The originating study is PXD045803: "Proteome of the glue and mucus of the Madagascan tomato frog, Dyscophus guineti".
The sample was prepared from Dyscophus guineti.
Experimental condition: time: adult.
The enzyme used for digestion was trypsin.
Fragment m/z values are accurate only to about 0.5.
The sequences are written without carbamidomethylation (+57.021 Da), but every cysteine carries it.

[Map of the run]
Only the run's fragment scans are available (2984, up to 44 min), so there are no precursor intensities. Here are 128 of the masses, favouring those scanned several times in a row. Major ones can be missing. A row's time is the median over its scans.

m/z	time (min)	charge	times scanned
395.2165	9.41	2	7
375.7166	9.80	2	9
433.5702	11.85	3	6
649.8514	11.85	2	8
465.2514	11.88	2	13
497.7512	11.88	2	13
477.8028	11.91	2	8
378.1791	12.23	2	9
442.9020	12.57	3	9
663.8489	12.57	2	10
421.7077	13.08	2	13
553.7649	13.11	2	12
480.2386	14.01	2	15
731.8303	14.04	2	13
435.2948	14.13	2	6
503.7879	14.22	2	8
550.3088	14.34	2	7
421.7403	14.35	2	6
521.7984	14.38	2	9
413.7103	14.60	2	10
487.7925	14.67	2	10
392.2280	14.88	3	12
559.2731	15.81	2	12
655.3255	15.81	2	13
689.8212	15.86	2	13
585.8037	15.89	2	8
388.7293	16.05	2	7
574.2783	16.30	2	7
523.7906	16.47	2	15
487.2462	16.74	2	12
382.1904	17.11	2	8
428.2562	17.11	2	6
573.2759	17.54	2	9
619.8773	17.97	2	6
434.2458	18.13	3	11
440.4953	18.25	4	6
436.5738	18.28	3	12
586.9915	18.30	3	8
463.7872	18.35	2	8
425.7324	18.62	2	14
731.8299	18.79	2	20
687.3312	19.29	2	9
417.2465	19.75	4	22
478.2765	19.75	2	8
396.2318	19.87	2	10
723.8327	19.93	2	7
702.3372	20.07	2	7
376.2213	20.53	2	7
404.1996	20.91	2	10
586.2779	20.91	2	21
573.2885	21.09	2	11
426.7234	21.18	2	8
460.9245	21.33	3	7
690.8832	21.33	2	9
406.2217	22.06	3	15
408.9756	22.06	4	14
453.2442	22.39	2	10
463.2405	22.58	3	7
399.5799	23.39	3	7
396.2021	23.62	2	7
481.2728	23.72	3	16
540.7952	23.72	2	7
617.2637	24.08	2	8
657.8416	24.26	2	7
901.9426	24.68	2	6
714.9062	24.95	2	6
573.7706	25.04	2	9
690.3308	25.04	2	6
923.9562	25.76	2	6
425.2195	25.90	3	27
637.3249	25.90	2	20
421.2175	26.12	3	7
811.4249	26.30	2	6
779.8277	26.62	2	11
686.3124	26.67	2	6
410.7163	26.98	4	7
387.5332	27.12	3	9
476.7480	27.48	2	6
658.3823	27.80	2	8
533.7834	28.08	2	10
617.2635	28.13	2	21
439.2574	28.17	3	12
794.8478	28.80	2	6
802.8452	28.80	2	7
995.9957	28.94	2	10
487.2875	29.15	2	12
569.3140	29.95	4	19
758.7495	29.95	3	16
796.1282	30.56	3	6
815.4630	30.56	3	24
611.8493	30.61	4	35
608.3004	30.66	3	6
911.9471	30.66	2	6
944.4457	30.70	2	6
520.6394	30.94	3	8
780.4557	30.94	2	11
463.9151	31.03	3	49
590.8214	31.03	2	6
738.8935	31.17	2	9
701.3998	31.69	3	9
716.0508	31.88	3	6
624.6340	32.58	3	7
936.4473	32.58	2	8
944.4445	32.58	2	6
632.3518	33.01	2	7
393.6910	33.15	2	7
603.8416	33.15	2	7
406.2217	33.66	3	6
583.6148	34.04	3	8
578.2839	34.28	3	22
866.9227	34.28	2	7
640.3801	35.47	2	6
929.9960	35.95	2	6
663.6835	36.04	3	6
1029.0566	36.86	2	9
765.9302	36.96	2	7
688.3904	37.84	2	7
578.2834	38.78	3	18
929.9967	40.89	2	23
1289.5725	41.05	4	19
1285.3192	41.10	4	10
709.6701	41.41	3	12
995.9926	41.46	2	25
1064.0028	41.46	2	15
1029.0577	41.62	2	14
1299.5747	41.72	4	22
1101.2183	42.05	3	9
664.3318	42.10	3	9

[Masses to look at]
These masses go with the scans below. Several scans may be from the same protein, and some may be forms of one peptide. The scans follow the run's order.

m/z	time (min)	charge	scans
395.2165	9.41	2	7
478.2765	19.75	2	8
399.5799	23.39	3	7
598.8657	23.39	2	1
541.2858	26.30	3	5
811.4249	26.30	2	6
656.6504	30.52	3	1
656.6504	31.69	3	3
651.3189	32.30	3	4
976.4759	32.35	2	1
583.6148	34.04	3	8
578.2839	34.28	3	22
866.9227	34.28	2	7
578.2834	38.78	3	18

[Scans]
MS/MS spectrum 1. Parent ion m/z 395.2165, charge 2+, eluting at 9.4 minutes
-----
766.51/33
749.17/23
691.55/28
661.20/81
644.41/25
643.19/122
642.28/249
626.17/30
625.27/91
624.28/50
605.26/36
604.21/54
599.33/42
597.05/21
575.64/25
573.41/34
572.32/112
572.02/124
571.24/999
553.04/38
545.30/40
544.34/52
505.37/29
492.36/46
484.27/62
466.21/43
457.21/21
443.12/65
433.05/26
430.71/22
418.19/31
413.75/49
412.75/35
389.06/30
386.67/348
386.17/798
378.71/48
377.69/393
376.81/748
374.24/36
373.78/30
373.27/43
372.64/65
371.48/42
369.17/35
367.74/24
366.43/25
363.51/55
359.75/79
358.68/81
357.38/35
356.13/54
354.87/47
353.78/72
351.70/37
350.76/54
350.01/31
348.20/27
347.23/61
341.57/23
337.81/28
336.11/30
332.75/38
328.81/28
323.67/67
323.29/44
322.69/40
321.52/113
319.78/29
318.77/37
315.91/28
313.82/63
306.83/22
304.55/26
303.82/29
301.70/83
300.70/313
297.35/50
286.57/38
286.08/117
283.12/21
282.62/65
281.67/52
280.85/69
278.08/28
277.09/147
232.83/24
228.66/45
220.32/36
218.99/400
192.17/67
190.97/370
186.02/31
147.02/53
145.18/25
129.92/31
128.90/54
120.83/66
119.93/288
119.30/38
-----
ID: FASHTVK (99%)
What each peak is:
mz,ion
147.02,y1
347.23,y3
484.27,y4
571.24,y5
286.08,y5^2
642.28,y6
321.52,y6^2
218.99,b2
443.12,b4
277.09,y5-H2O^2
190.97,a2
625.27,b6-H2O or y6-NH3
386.17,p-H2O^2

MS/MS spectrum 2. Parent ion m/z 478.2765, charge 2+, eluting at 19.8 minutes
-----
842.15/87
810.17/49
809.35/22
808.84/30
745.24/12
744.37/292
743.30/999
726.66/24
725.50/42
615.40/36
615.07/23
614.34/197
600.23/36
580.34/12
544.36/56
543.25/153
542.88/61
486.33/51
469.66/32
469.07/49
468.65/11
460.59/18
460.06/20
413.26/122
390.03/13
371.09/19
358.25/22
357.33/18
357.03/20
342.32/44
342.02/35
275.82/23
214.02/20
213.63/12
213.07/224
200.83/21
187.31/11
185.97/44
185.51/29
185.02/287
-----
ID: IVEAGEPLK (99%)
What each peak is:
mz,ion
357.03,y3
486.33,y4
543.25,y5
614.34,y6
743.30,y7
842.15,y8
213.07,b2
342.32,b3
413.26,b4
809.35,b8
185.02,a2
544.36,y5 M+1
744.37,y7 M+1

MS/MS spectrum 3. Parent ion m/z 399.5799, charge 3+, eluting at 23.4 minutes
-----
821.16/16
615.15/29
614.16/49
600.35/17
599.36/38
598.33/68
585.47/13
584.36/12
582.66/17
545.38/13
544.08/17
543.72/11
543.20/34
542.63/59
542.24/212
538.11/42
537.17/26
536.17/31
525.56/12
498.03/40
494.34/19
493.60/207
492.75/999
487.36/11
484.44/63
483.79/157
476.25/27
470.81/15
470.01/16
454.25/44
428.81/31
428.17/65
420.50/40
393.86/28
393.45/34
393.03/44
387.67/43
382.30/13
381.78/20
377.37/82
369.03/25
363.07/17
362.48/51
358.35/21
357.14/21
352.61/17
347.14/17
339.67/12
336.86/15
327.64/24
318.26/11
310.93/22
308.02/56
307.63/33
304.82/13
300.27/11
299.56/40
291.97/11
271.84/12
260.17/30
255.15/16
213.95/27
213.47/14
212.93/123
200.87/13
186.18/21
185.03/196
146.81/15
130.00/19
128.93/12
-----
ID: IVEAGEPLKIK (99%)
What each peak is:
mz,ion
260.17,y2
598.33,y5
428.17,y8^2
492.75,y9^2
542.24,y10^2
212.93,b2
483.79,y9-H2O^2
185.03,a2

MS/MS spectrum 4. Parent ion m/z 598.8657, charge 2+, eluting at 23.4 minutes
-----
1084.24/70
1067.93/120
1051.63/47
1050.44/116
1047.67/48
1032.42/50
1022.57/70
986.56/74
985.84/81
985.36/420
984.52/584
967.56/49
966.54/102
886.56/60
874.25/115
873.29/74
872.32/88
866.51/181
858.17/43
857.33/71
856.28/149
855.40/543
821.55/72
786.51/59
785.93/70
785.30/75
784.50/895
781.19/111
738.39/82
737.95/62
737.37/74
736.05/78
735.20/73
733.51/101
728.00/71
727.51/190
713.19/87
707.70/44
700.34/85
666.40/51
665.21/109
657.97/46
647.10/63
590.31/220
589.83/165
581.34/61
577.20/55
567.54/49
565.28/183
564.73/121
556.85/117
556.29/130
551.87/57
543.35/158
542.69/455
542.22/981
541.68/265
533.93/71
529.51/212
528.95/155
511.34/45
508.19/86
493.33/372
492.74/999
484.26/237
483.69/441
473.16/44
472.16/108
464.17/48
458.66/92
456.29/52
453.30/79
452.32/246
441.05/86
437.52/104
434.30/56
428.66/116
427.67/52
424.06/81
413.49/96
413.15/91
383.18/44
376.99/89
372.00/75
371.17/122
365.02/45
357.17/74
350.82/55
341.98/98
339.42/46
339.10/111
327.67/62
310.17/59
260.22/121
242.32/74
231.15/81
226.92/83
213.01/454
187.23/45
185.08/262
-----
The same neutral mass as scan 3, in a different charge state and at about the same time. Recurring here: that scan's b2, y2, y9^2 and y10^2.
ID: IVEAGEPLKIK (99%)
What each peak is:
mz,ion
260.22,y2
727.51,y6
784.50,y7
855.40,y8
984.52,y9
492.74,y9^2
542.22,y10^2
213.01,b2
341.98,b3
413.15,b4
1050.44,b10
371.17,y3-NH3
966.54,y9-H2O
452.32,b5-H2O
1032.42,b10-H2O
185.08,a2
589.83,p-H2O^2
453.30,b5-H2O M+1
856.28,y8 M+1
985.36,y9 M+1
1051.63,b10 M+1

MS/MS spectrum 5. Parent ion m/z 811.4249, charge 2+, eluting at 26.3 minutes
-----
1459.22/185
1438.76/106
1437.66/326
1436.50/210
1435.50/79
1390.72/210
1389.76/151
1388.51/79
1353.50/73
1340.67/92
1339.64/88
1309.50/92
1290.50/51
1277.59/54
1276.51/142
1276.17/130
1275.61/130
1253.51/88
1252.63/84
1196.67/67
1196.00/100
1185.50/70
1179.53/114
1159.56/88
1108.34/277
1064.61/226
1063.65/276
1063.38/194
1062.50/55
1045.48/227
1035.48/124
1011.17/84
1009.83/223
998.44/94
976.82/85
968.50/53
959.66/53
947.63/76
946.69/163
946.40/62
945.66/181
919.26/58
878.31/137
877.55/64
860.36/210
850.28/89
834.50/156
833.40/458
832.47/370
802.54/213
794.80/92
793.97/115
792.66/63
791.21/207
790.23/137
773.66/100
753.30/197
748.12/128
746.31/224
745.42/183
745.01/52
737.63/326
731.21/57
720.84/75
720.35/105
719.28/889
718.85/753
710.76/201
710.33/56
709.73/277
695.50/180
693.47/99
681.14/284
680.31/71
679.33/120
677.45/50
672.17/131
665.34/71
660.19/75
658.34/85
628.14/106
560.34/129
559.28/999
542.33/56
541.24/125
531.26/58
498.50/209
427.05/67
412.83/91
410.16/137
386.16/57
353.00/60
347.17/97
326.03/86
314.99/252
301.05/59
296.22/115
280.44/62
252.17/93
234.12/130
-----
ID: GKPSGSYLSSVPDISK (99%)
What each peak is:
mz,ion
234.12,y2
347.17,y3
559.28,y5
658.34,y6
745.42,y7
832.47,y8
945.66,y9
1108.34,y10
1252.63,y12
1339.64,y13
1436.50,y14
719.28,y14^2
427.05,b5
677.45,b7
790.23,b8
877.55,b9
1063.65,b11
1275.61,b13
1388.51,b14
541.24,y5-H2O
353.00,b4-NH3
410.16,b5-NH3
660.19,b7-NH3
860.36,b9-NH3
946.40,b10-H2O
1045.48,b11-H2O
802.54,p-H2O^2
560.34,y5 M+1
1064.61,b11 M+1
1340.67,y13 M+1

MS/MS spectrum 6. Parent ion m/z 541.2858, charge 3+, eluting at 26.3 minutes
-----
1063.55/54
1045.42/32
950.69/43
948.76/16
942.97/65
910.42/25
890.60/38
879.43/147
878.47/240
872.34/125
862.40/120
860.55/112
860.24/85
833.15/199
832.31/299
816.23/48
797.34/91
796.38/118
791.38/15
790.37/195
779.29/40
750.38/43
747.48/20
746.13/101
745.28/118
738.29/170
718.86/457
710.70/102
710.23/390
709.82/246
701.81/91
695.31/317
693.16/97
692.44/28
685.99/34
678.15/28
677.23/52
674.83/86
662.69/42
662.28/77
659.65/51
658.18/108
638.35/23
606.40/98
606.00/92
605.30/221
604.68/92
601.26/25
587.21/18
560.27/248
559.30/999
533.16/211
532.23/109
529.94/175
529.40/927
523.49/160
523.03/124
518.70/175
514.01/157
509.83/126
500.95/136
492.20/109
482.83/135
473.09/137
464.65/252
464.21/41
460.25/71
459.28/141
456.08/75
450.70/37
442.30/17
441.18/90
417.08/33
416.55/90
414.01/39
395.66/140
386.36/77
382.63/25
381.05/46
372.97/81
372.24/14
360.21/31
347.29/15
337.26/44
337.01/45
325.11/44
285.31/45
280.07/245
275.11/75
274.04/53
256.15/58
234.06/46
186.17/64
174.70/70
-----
Same neutral mass as scan 5, in a different charge state and at about the same time. The peaks in common include scan 5's b8, b11, y2, y5, y6, y7, y8 and y14^2.
ID: GKPSGSYLSSVPDISK (99%)
What each peak is:
mz,ion
234.06,y2
559.30,y5
280.07,y5^2
658.18,y6
745.28,y7
832.31,y8
416.55,y8^2
473.09,y9^2
718.86,y14^2
186.17,b2
514.01,b6
677.23,b7
790.37,b8
395.66,b8^2
482.83,b10^2
1063.55,b11
532.23,b11^2
638.35,b13^2
695.31,b14^2
738.29,b15^2
1045.42,b11-H2O
710.23,y14-H2O^2 or y14-NH3^2
560.27,y5 M+1
678.15,b7 M+1
791.38,b8 M+1
833.15,y8 M+1

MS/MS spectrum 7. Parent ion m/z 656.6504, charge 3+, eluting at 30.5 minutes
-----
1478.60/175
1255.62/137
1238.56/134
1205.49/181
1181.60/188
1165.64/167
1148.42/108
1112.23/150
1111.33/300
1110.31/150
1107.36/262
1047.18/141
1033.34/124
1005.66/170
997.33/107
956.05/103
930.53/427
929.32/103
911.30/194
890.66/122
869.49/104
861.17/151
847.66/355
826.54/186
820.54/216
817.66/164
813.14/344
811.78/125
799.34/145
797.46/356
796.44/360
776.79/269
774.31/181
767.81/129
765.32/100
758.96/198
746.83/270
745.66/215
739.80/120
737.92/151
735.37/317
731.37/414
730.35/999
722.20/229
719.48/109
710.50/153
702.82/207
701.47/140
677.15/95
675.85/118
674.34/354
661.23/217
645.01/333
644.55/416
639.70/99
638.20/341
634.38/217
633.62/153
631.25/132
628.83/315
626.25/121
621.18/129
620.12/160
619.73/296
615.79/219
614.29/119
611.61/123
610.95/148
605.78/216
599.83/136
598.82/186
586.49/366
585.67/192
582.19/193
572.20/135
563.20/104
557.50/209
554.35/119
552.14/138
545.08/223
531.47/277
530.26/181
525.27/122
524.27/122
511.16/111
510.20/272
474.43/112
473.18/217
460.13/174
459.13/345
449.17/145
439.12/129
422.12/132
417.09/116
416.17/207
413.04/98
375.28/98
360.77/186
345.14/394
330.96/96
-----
ID: GMKPGM[Oxidation]SWM[Oxidation]SIGSLGAPTK (60%); alternatively GM[Oxidation]KPGMSWM[Oxidation]SIGSLGAPTK (10%); alternatively GM[Oxidation]KPGM[Oxidation]SWMSIGSLGAPTK (10%); alternatively GMKP[Oxidation]GMSWM[Oxidation]SIGSLGAPTK (5%)
What each peak is (best match):
mz,ion
345.14,y3
416.17,y4
473.18,y5
586.49,y6
730.35,y8
930.53,y10
675.85,y13^2
826.54,y16^2
890.66,y17^2
956.05,y18^2
563.20,b10^2
1238.56,b11
619.73,b11^2
776.79,b15^2
861.17,b17^2
731.37,y8 M+1

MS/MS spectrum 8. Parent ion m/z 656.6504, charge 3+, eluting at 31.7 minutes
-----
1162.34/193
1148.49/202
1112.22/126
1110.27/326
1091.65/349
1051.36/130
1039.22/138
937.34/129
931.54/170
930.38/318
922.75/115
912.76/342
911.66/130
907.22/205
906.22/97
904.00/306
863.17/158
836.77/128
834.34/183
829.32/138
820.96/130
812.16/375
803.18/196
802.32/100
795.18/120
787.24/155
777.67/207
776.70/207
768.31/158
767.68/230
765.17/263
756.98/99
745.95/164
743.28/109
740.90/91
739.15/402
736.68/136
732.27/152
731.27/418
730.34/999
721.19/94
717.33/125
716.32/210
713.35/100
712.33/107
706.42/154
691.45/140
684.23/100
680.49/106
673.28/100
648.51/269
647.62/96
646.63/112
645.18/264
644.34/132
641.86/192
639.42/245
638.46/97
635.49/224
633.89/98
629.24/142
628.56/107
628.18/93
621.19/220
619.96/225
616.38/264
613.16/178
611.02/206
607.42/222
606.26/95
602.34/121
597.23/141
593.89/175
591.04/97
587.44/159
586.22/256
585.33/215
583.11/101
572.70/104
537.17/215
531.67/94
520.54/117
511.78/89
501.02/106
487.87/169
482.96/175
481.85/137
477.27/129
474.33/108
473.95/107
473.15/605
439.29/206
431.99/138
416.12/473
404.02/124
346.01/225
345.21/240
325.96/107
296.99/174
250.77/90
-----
ID: GM[Oxidation]KPGM[Oxidation]SWMSIGSLGAPTK (70%); alternatively GMKP[Oxidation]GM[Oxidation]SWMSIGSLGAPTK (10%); alternatively GM[Oxidation]KP[Oxidation]GMSWMSIGSLGAPTK (5%); alternatively GMKPGM[Oxidation]SWM[Oxidation]SIGSLGAPTK (5%)
What each peak is (best match):
mz,ion
345.21,y3
416.12,y4
473.15,y5
586.22,y6
673.28,y7
730.34,y8
930.38,y10
721.19,b7
907.22,b8
619.96,b11^2
776.70,b15^2
812.16,b16^2
712.33,y8-H2O
739.15,b14-H2O^2
473.95,y5 M+1
731.27,y8 M+1
931.54,y10 M+1

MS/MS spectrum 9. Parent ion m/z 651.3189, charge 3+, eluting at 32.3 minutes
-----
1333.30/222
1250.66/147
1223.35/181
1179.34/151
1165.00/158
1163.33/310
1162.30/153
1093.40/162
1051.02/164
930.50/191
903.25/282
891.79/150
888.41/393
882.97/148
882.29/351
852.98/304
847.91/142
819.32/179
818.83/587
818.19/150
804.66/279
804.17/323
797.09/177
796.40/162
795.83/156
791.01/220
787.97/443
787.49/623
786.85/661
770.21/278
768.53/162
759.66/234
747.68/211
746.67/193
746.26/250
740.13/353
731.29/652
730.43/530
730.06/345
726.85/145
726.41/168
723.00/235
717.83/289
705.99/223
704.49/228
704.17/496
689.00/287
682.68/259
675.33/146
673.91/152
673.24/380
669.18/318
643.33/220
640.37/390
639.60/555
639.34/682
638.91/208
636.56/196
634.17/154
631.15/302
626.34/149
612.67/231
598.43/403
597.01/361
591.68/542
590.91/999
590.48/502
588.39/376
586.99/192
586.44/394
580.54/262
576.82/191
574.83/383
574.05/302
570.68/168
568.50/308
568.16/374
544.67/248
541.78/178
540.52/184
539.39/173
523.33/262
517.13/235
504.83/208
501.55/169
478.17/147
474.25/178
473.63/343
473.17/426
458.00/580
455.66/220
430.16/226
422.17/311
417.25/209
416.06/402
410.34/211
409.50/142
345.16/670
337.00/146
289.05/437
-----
ID: GMKPGMSWM[Oxidation]SIGSLGAPTK (75%); alternatively GMKPGM[Oxidation]SWMSIGSLGAPTK (20%)
What each peak is (best match):
mz,ion
345.16,y3
416.06,y4
473.17,y5
586.44,y6
673.24,y7
730.43,y8
422.17,y9^2
930.50,y10
539.39,y11^2
818.83,y16^2
882.29,y17^2
740.13,b14^2
804.17,b16^2
852.98,b17^2
903.25,b18^2
289.05,a3

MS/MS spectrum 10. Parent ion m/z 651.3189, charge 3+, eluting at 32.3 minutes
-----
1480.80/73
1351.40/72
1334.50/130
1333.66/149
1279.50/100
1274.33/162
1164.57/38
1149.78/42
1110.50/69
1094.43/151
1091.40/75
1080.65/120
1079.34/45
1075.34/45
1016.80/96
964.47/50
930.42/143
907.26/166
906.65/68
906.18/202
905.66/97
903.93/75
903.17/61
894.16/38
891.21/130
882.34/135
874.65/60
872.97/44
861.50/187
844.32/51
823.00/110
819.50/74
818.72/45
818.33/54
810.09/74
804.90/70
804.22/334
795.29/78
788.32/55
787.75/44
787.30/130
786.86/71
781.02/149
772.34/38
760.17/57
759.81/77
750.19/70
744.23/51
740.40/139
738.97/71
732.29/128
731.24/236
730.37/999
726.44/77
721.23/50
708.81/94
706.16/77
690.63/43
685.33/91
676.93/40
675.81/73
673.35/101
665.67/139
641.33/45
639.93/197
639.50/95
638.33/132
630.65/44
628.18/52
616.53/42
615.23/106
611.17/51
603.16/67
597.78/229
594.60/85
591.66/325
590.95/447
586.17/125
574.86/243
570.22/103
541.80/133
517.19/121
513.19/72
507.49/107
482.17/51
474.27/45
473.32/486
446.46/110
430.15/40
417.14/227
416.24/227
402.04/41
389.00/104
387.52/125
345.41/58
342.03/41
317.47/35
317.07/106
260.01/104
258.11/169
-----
ID: GMKPGM[Oxidation]SWMSIGSLGAPTK (70%); alternatively GMKP[Oxidation]GMSWMSIGSLGAPTK (10%); alternatively GMKPGMSWM[Oxidation]SIGSLGAPTK (10%); alternatively GMKPGMSW[Oxidation]MSIGSLGAPTK (5%)
What each peak is (best match):
mz,ion
416.24,y4
473.32,y5
586.17,y6
673.35,y7
730.37,y8
930.42,y10
818.33,y16^2
882.34,y17^2
317.07,b3
891.21,b8
446.46,b8^2
1279.50,b12
740.40,b14^2
804.22,b16^2
1091.40,b10-H2O
474.27,y5 M+1
731.24,y8 M+1

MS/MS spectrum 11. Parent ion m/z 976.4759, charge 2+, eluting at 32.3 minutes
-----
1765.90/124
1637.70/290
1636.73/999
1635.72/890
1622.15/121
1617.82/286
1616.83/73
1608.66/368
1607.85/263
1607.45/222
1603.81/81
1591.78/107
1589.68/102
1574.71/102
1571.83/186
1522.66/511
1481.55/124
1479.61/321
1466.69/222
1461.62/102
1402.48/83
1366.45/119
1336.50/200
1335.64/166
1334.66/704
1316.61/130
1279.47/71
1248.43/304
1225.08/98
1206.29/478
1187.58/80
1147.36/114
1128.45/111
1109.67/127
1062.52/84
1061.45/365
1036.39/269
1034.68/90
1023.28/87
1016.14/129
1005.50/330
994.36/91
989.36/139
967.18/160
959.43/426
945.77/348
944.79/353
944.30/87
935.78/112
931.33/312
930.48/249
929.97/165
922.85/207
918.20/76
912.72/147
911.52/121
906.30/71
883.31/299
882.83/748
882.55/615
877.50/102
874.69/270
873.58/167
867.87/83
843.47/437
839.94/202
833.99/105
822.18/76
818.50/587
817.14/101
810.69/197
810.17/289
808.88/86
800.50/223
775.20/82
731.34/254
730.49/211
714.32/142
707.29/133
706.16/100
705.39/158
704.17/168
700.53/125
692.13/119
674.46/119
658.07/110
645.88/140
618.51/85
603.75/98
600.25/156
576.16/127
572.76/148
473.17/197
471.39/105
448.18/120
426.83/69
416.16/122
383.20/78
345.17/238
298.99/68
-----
ID: GMKPGM[Oxidation]SWMSIGSLGAPTK (80%); alternatively GMKP[Oxidation]GMSWMSIGSLGAPTK (15%)
What each peak is (best match):
mz,ion
345.17,y3
416.16,y4
473.17,y5
730.49,y8
843.47,y9
930.48,y10
1061.45,y11
1334.66,y13
1481.55,y14
1635.72,y16
818.50,y16^2
882.83,y17^2
1279.47,b12
1366.45,b13
1479.61,b14
1607.85,b16
1316.61,y13-H2O
298.99,b3-H2O
600.25,b6-H2O
1461.62,b14-H2O
1589.68,b16-H2O
994.36,a9
1062.52,y11 M+1
1335.64,y13 M+1
1636.73,y16 M+1

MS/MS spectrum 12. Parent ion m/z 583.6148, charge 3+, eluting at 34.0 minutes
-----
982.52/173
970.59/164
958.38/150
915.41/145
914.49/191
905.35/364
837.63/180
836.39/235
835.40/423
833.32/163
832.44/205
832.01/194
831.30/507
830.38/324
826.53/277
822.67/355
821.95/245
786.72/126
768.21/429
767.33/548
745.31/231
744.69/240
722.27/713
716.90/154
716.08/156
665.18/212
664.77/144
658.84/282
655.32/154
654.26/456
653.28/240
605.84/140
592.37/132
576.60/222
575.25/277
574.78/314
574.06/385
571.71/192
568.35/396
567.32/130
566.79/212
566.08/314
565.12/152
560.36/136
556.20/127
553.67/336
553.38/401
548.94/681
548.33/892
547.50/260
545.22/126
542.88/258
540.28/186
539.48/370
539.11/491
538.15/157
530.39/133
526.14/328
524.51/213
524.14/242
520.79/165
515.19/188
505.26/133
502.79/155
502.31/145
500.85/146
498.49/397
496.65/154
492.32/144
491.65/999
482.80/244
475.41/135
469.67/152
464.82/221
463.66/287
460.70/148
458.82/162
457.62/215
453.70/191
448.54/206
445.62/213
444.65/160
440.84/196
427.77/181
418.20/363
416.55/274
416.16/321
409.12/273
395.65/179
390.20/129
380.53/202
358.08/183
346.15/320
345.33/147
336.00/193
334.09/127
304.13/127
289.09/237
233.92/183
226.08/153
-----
ID: HPSVPFGLM[Oxidation]LN[Deamidated]GYGDK (98%)
What each peak is:
mz,ion
539.11,y5
654.26,y6
767.33,y7
542.88,y10^2
664.77,y12^2
722.27,b7
835.40,b8
418.20,b8^2
982.52,b9
491.65,b9^2
548.33,b10^2
605.84,b11^2
716.08,b13^2
304.13,b3-H2O
655.32,y6 M+1
836.39,b8 M+1

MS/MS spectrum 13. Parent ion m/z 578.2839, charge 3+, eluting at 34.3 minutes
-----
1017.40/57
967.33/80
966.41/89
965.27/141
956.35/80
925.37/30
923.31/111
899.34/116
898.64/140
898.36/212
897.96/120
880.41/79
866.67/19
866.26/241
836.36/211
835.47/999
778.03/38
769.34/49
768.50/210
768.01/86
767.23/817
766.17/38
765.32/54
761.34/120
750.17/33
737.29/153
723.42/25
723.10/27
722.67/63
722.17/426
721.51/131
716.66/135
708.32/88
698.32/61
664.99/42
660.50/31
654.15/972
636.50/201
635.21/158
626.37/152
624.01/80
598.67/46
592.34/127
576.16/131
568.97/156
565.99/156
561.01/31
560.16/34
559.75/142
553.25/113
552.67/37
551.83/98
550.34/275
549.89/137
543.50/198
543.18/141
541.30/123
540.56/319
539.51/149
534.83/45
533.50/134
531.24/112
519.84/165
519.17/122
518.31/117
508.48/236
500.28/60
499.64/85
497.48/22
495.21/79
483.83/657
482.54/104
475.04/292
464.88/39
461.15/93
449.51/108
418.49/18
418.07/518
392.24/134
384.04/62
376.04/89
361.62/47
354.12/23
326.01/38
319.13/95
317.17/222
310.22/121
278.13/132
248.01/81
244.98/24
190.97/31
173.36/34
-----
Against scan 12, the neutral mass is about 15.99 Da lighter. The peaks in common include that scan's b7, b8, b8^2, y6 and y7. Moved by the same mass, divided by the ion's charge: scan 12's b9^2 to 483.83, b10^2 to 540.56, y10^2 to 534.83.
ID: HPSVPFGLMLN[Deamidated]GYGDK (98%)
What each peak is:
mz,ion
319.13,y3
654.15,y6
767.23,y7
898.36,y8
449.51,y8^2
534.83,y10^2
518.31,b5
722.17,b7
361.62,b7^2
835.47,b8
418.07,b8^2
483.83,b9^2
540.56,b10^2
626.37,b12^2
500.28,b5-H2O
836.36,b8 M+1

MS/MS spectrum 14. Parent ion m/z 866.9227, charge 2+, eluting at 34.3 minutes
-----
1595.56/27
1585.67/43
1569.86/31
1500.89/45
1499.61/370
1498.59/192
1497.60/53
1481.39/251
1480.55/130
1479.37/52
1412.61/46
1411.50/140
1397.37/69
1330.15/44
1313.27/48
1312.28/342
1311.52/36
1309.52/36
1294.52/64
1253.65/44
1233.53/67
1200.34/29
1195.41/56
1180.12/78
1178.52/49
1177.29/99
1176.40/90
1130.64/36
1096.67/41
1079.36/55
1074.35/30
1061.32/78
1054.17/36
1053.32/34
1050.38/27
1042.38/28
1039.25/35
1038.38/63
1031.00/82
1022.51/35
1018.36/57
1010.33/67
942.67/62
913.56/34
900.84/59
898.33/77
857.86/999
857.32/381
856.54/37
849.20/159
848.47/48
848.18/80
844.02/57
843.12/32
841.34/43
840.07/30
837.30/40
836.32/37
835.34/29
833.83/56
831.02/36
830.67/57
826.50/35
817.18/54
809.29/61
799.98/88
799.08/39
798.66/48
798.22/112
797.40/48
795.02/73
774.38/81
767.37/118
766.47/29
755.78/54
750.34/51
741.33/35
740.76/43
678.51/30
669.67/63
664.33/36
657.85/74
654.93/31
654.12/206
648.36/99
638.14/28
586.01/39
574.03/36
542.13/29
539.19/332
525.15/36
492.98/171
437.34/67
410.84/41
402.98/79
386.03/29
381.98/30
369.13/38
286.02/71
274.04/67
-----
The same neutral mass as scan 13, in a different charge state and at about the same time. Shared peaks include that scan's b8, y6, y7 and y8.
ID: HPSVPFGLMLN[Deamidated]GYGDK (98%)
What each peak is:
mz,ion
539.19,y5
654.12,y6
767.37,y7
898.33,y8
1312.28,y12
1411.50,y13
1498.59,y14
1595.56,y15
798.22,y15^2
835.34,b8
1079.36,b10
1050.38,y10-H2O
1294.52,y12-H2O
1480.55,y14-H2O
402.98,b4-H2O
1176.40,b11-H2O
1177.29,b11-NH3
1233.53,b12-H2O
857.86,p-H2O^2
654.93,y6 M+1
1313.27,y12 M+1
1412.61,y13 M+1

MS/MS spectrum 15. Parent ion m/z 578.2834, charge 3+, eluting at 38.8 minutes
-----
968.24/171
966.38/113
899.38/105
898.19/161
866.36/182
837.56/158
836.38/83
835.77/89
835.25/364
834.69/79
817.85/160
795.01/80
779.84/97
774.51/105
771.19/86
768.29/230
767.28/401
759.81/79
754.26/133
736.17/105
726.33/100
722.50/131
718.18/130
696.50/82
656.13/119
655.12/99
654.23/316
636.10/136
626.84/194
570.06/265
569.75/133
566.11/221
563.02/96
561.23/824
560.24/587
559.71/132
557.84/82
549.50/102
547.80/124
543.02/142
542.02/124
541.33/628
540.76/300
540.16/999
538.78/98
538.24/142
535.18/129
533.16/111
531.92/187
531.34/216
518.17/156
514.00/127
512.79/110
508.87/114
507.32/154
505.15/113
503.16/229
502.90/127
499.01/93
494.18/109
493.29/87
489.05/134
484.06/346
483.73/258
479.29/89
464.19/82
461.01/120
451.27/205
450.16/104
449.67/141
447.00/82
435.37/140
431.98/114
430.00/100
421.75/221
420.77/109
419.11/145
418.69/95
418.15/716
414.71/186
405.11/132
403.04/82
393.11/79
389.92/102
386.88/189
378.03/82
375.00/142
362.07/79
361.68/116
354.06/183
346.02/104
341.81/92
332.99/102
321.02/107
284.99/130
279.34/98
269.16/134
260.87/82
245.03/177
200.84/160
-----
The same precursor as scan 13, but 5 min later. Shared peaks include that scan's b7^2, b8, b8^2, b9^2, b10^2, y6, y7 and y8^2.
ID: HPSVPFGLMLN[Deamidated]GYGDK (70%); alternatively none of these (30%)
What each peak is:
mz,ion
654.23,y6
767.28,y7
449.67,y8^2
518.17,b5
362.07,b7^2
835.25,b8
418.15,b8^2
966.38,b9
484.06,b9^2
540.16,b10^2
393.11,a4
655.12,y6 M+1
768.29,y7 M+1

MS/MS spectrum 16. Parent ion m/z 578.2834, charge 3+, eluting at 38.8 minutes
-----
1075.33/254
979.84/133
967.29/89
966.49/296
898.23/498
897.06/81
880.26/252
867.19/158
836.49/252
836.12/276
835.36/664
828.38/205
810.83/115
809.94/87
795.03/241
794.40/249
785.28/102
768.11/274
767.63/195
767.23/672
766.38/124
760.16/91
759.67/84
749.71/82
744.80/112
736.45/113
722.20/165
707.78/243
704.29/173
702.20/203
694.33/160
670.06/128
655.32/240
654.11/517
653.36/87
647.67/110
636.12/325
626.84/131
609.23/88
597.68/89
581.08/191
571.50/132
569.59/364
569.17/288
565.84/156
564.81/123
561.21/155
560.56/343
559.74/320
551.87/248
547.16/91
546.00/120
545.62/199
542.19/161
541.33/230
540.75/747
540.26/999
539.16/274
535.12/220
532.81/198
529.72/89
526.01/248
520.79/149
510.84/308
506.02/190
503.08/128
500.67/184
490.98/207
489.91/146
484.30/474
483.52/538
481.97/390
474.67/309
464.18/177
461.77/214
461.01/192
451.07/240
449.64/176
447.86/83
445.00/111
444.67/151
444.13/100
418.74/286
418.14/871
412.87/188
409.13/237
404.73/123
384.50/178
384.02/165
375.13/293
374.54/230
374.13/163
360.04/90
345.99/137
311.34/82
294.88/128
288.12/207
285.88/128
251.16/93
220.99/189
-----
The same precursor as scan 13, but 5 min later. The peaks in common include scan 13's b8, b8^2, b9^2, b10^2, y6, y7, y8 and y8^2.
ID: HPSVPFGLMLN[Deamidated]GYGDK (90%)
What each peak is:
mz,ion
481.97,y4
539.16,y5
654.11,y6
767.23,y7
898.23,y8
449.64,y8^2
749.71,y14^2
722.20,b7
835.36,b8
418.14,b8^2
966.49,b9
483.52,b9^2
540.26,b10^2
597.68,b11^2
707.78,b13^2
736.45,b14^2
704.29,b7-H2O
474.67,b9-H2O^2

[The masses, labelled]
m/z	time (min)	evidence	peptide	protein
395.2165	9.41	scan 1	FASHTVK	PRIT domain-containing protein (A0AAU7BBB6)
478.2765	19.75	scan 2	IVEAGEPLK	PRIT domain-containing protein (A0AAU7BBB6)
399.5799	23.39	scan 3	IVEAGEPLKIK	PRIT domain-containing protein (A0AAU7BBB6)
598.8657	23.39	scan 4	IVEAGEPLKIK	PRIT domain-containing protein (A0AAU7BBB6)
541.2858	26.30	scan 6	GKPSGSYLSSVPDISK	PRIT domain-containing protein (A0AAU7BBB6)
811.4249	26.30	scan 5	GKPSGSYLSSVPDISK	PRIT domain-containing protein (A0AAU7BBB6)
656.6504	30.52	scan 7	GMKPGM[Oxidation]SWM[Oxidation]SIGSLGAPTK (site uncertain)	PRIT domain-containing protein (A0AAU7BBB6)
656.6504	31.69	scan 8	GM[Oxidation]KPGM[Oxidation]SWMSIGSLGAPTK (site uncertain)	PRIT domain-containing protein (A0AAU7BBB6)
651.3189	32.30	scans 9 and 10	GMKPGMSWM[Oxidation]SIGSLGAPTK (site uncertain)	PRIT domain-containing protein (A0AAU7BBB6)
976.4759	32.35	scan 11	GMKPGM[Oxidation]SWMSIGSLGAPTK (site uncertain)	PRIT domain-containing protein (A0AAU7BBB6)
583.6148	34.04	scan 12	HPSVPFGLM[Oxidation]LN[Deamidated]GYGDK	PRIT domain-containing protein (A0AAU7BBB6)
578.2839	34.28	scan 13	HPSVPFGLMLN[Deamidated]GYGDK	PRIT domain-containing protein (A0AAU7BBB6)
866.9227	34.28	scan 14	HPSVPFGLMLN[Deamidated]GYGDK	PRIT domain-containing protein (A0AAU7BBB6)
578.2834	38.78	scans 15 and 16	HPSVPFGLMLN[Deamidated]GYGDK	PRIT domain-containing protein (A0AAU7BBB6)

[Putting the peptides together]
- Scans 1, 2, 3, 4, 5, 6, 7, 8, 9, 10, 11, 12, 13, 14 and 16: 6 peptides of PRIT domain-containing protein (A0AAU7BBB6, Dyscophus guineti). These scans cover residues 2250-2260, 2288-2303, 2363-2385 and 2630-2648 of its 3243 residues. Scan 15 may belong here too.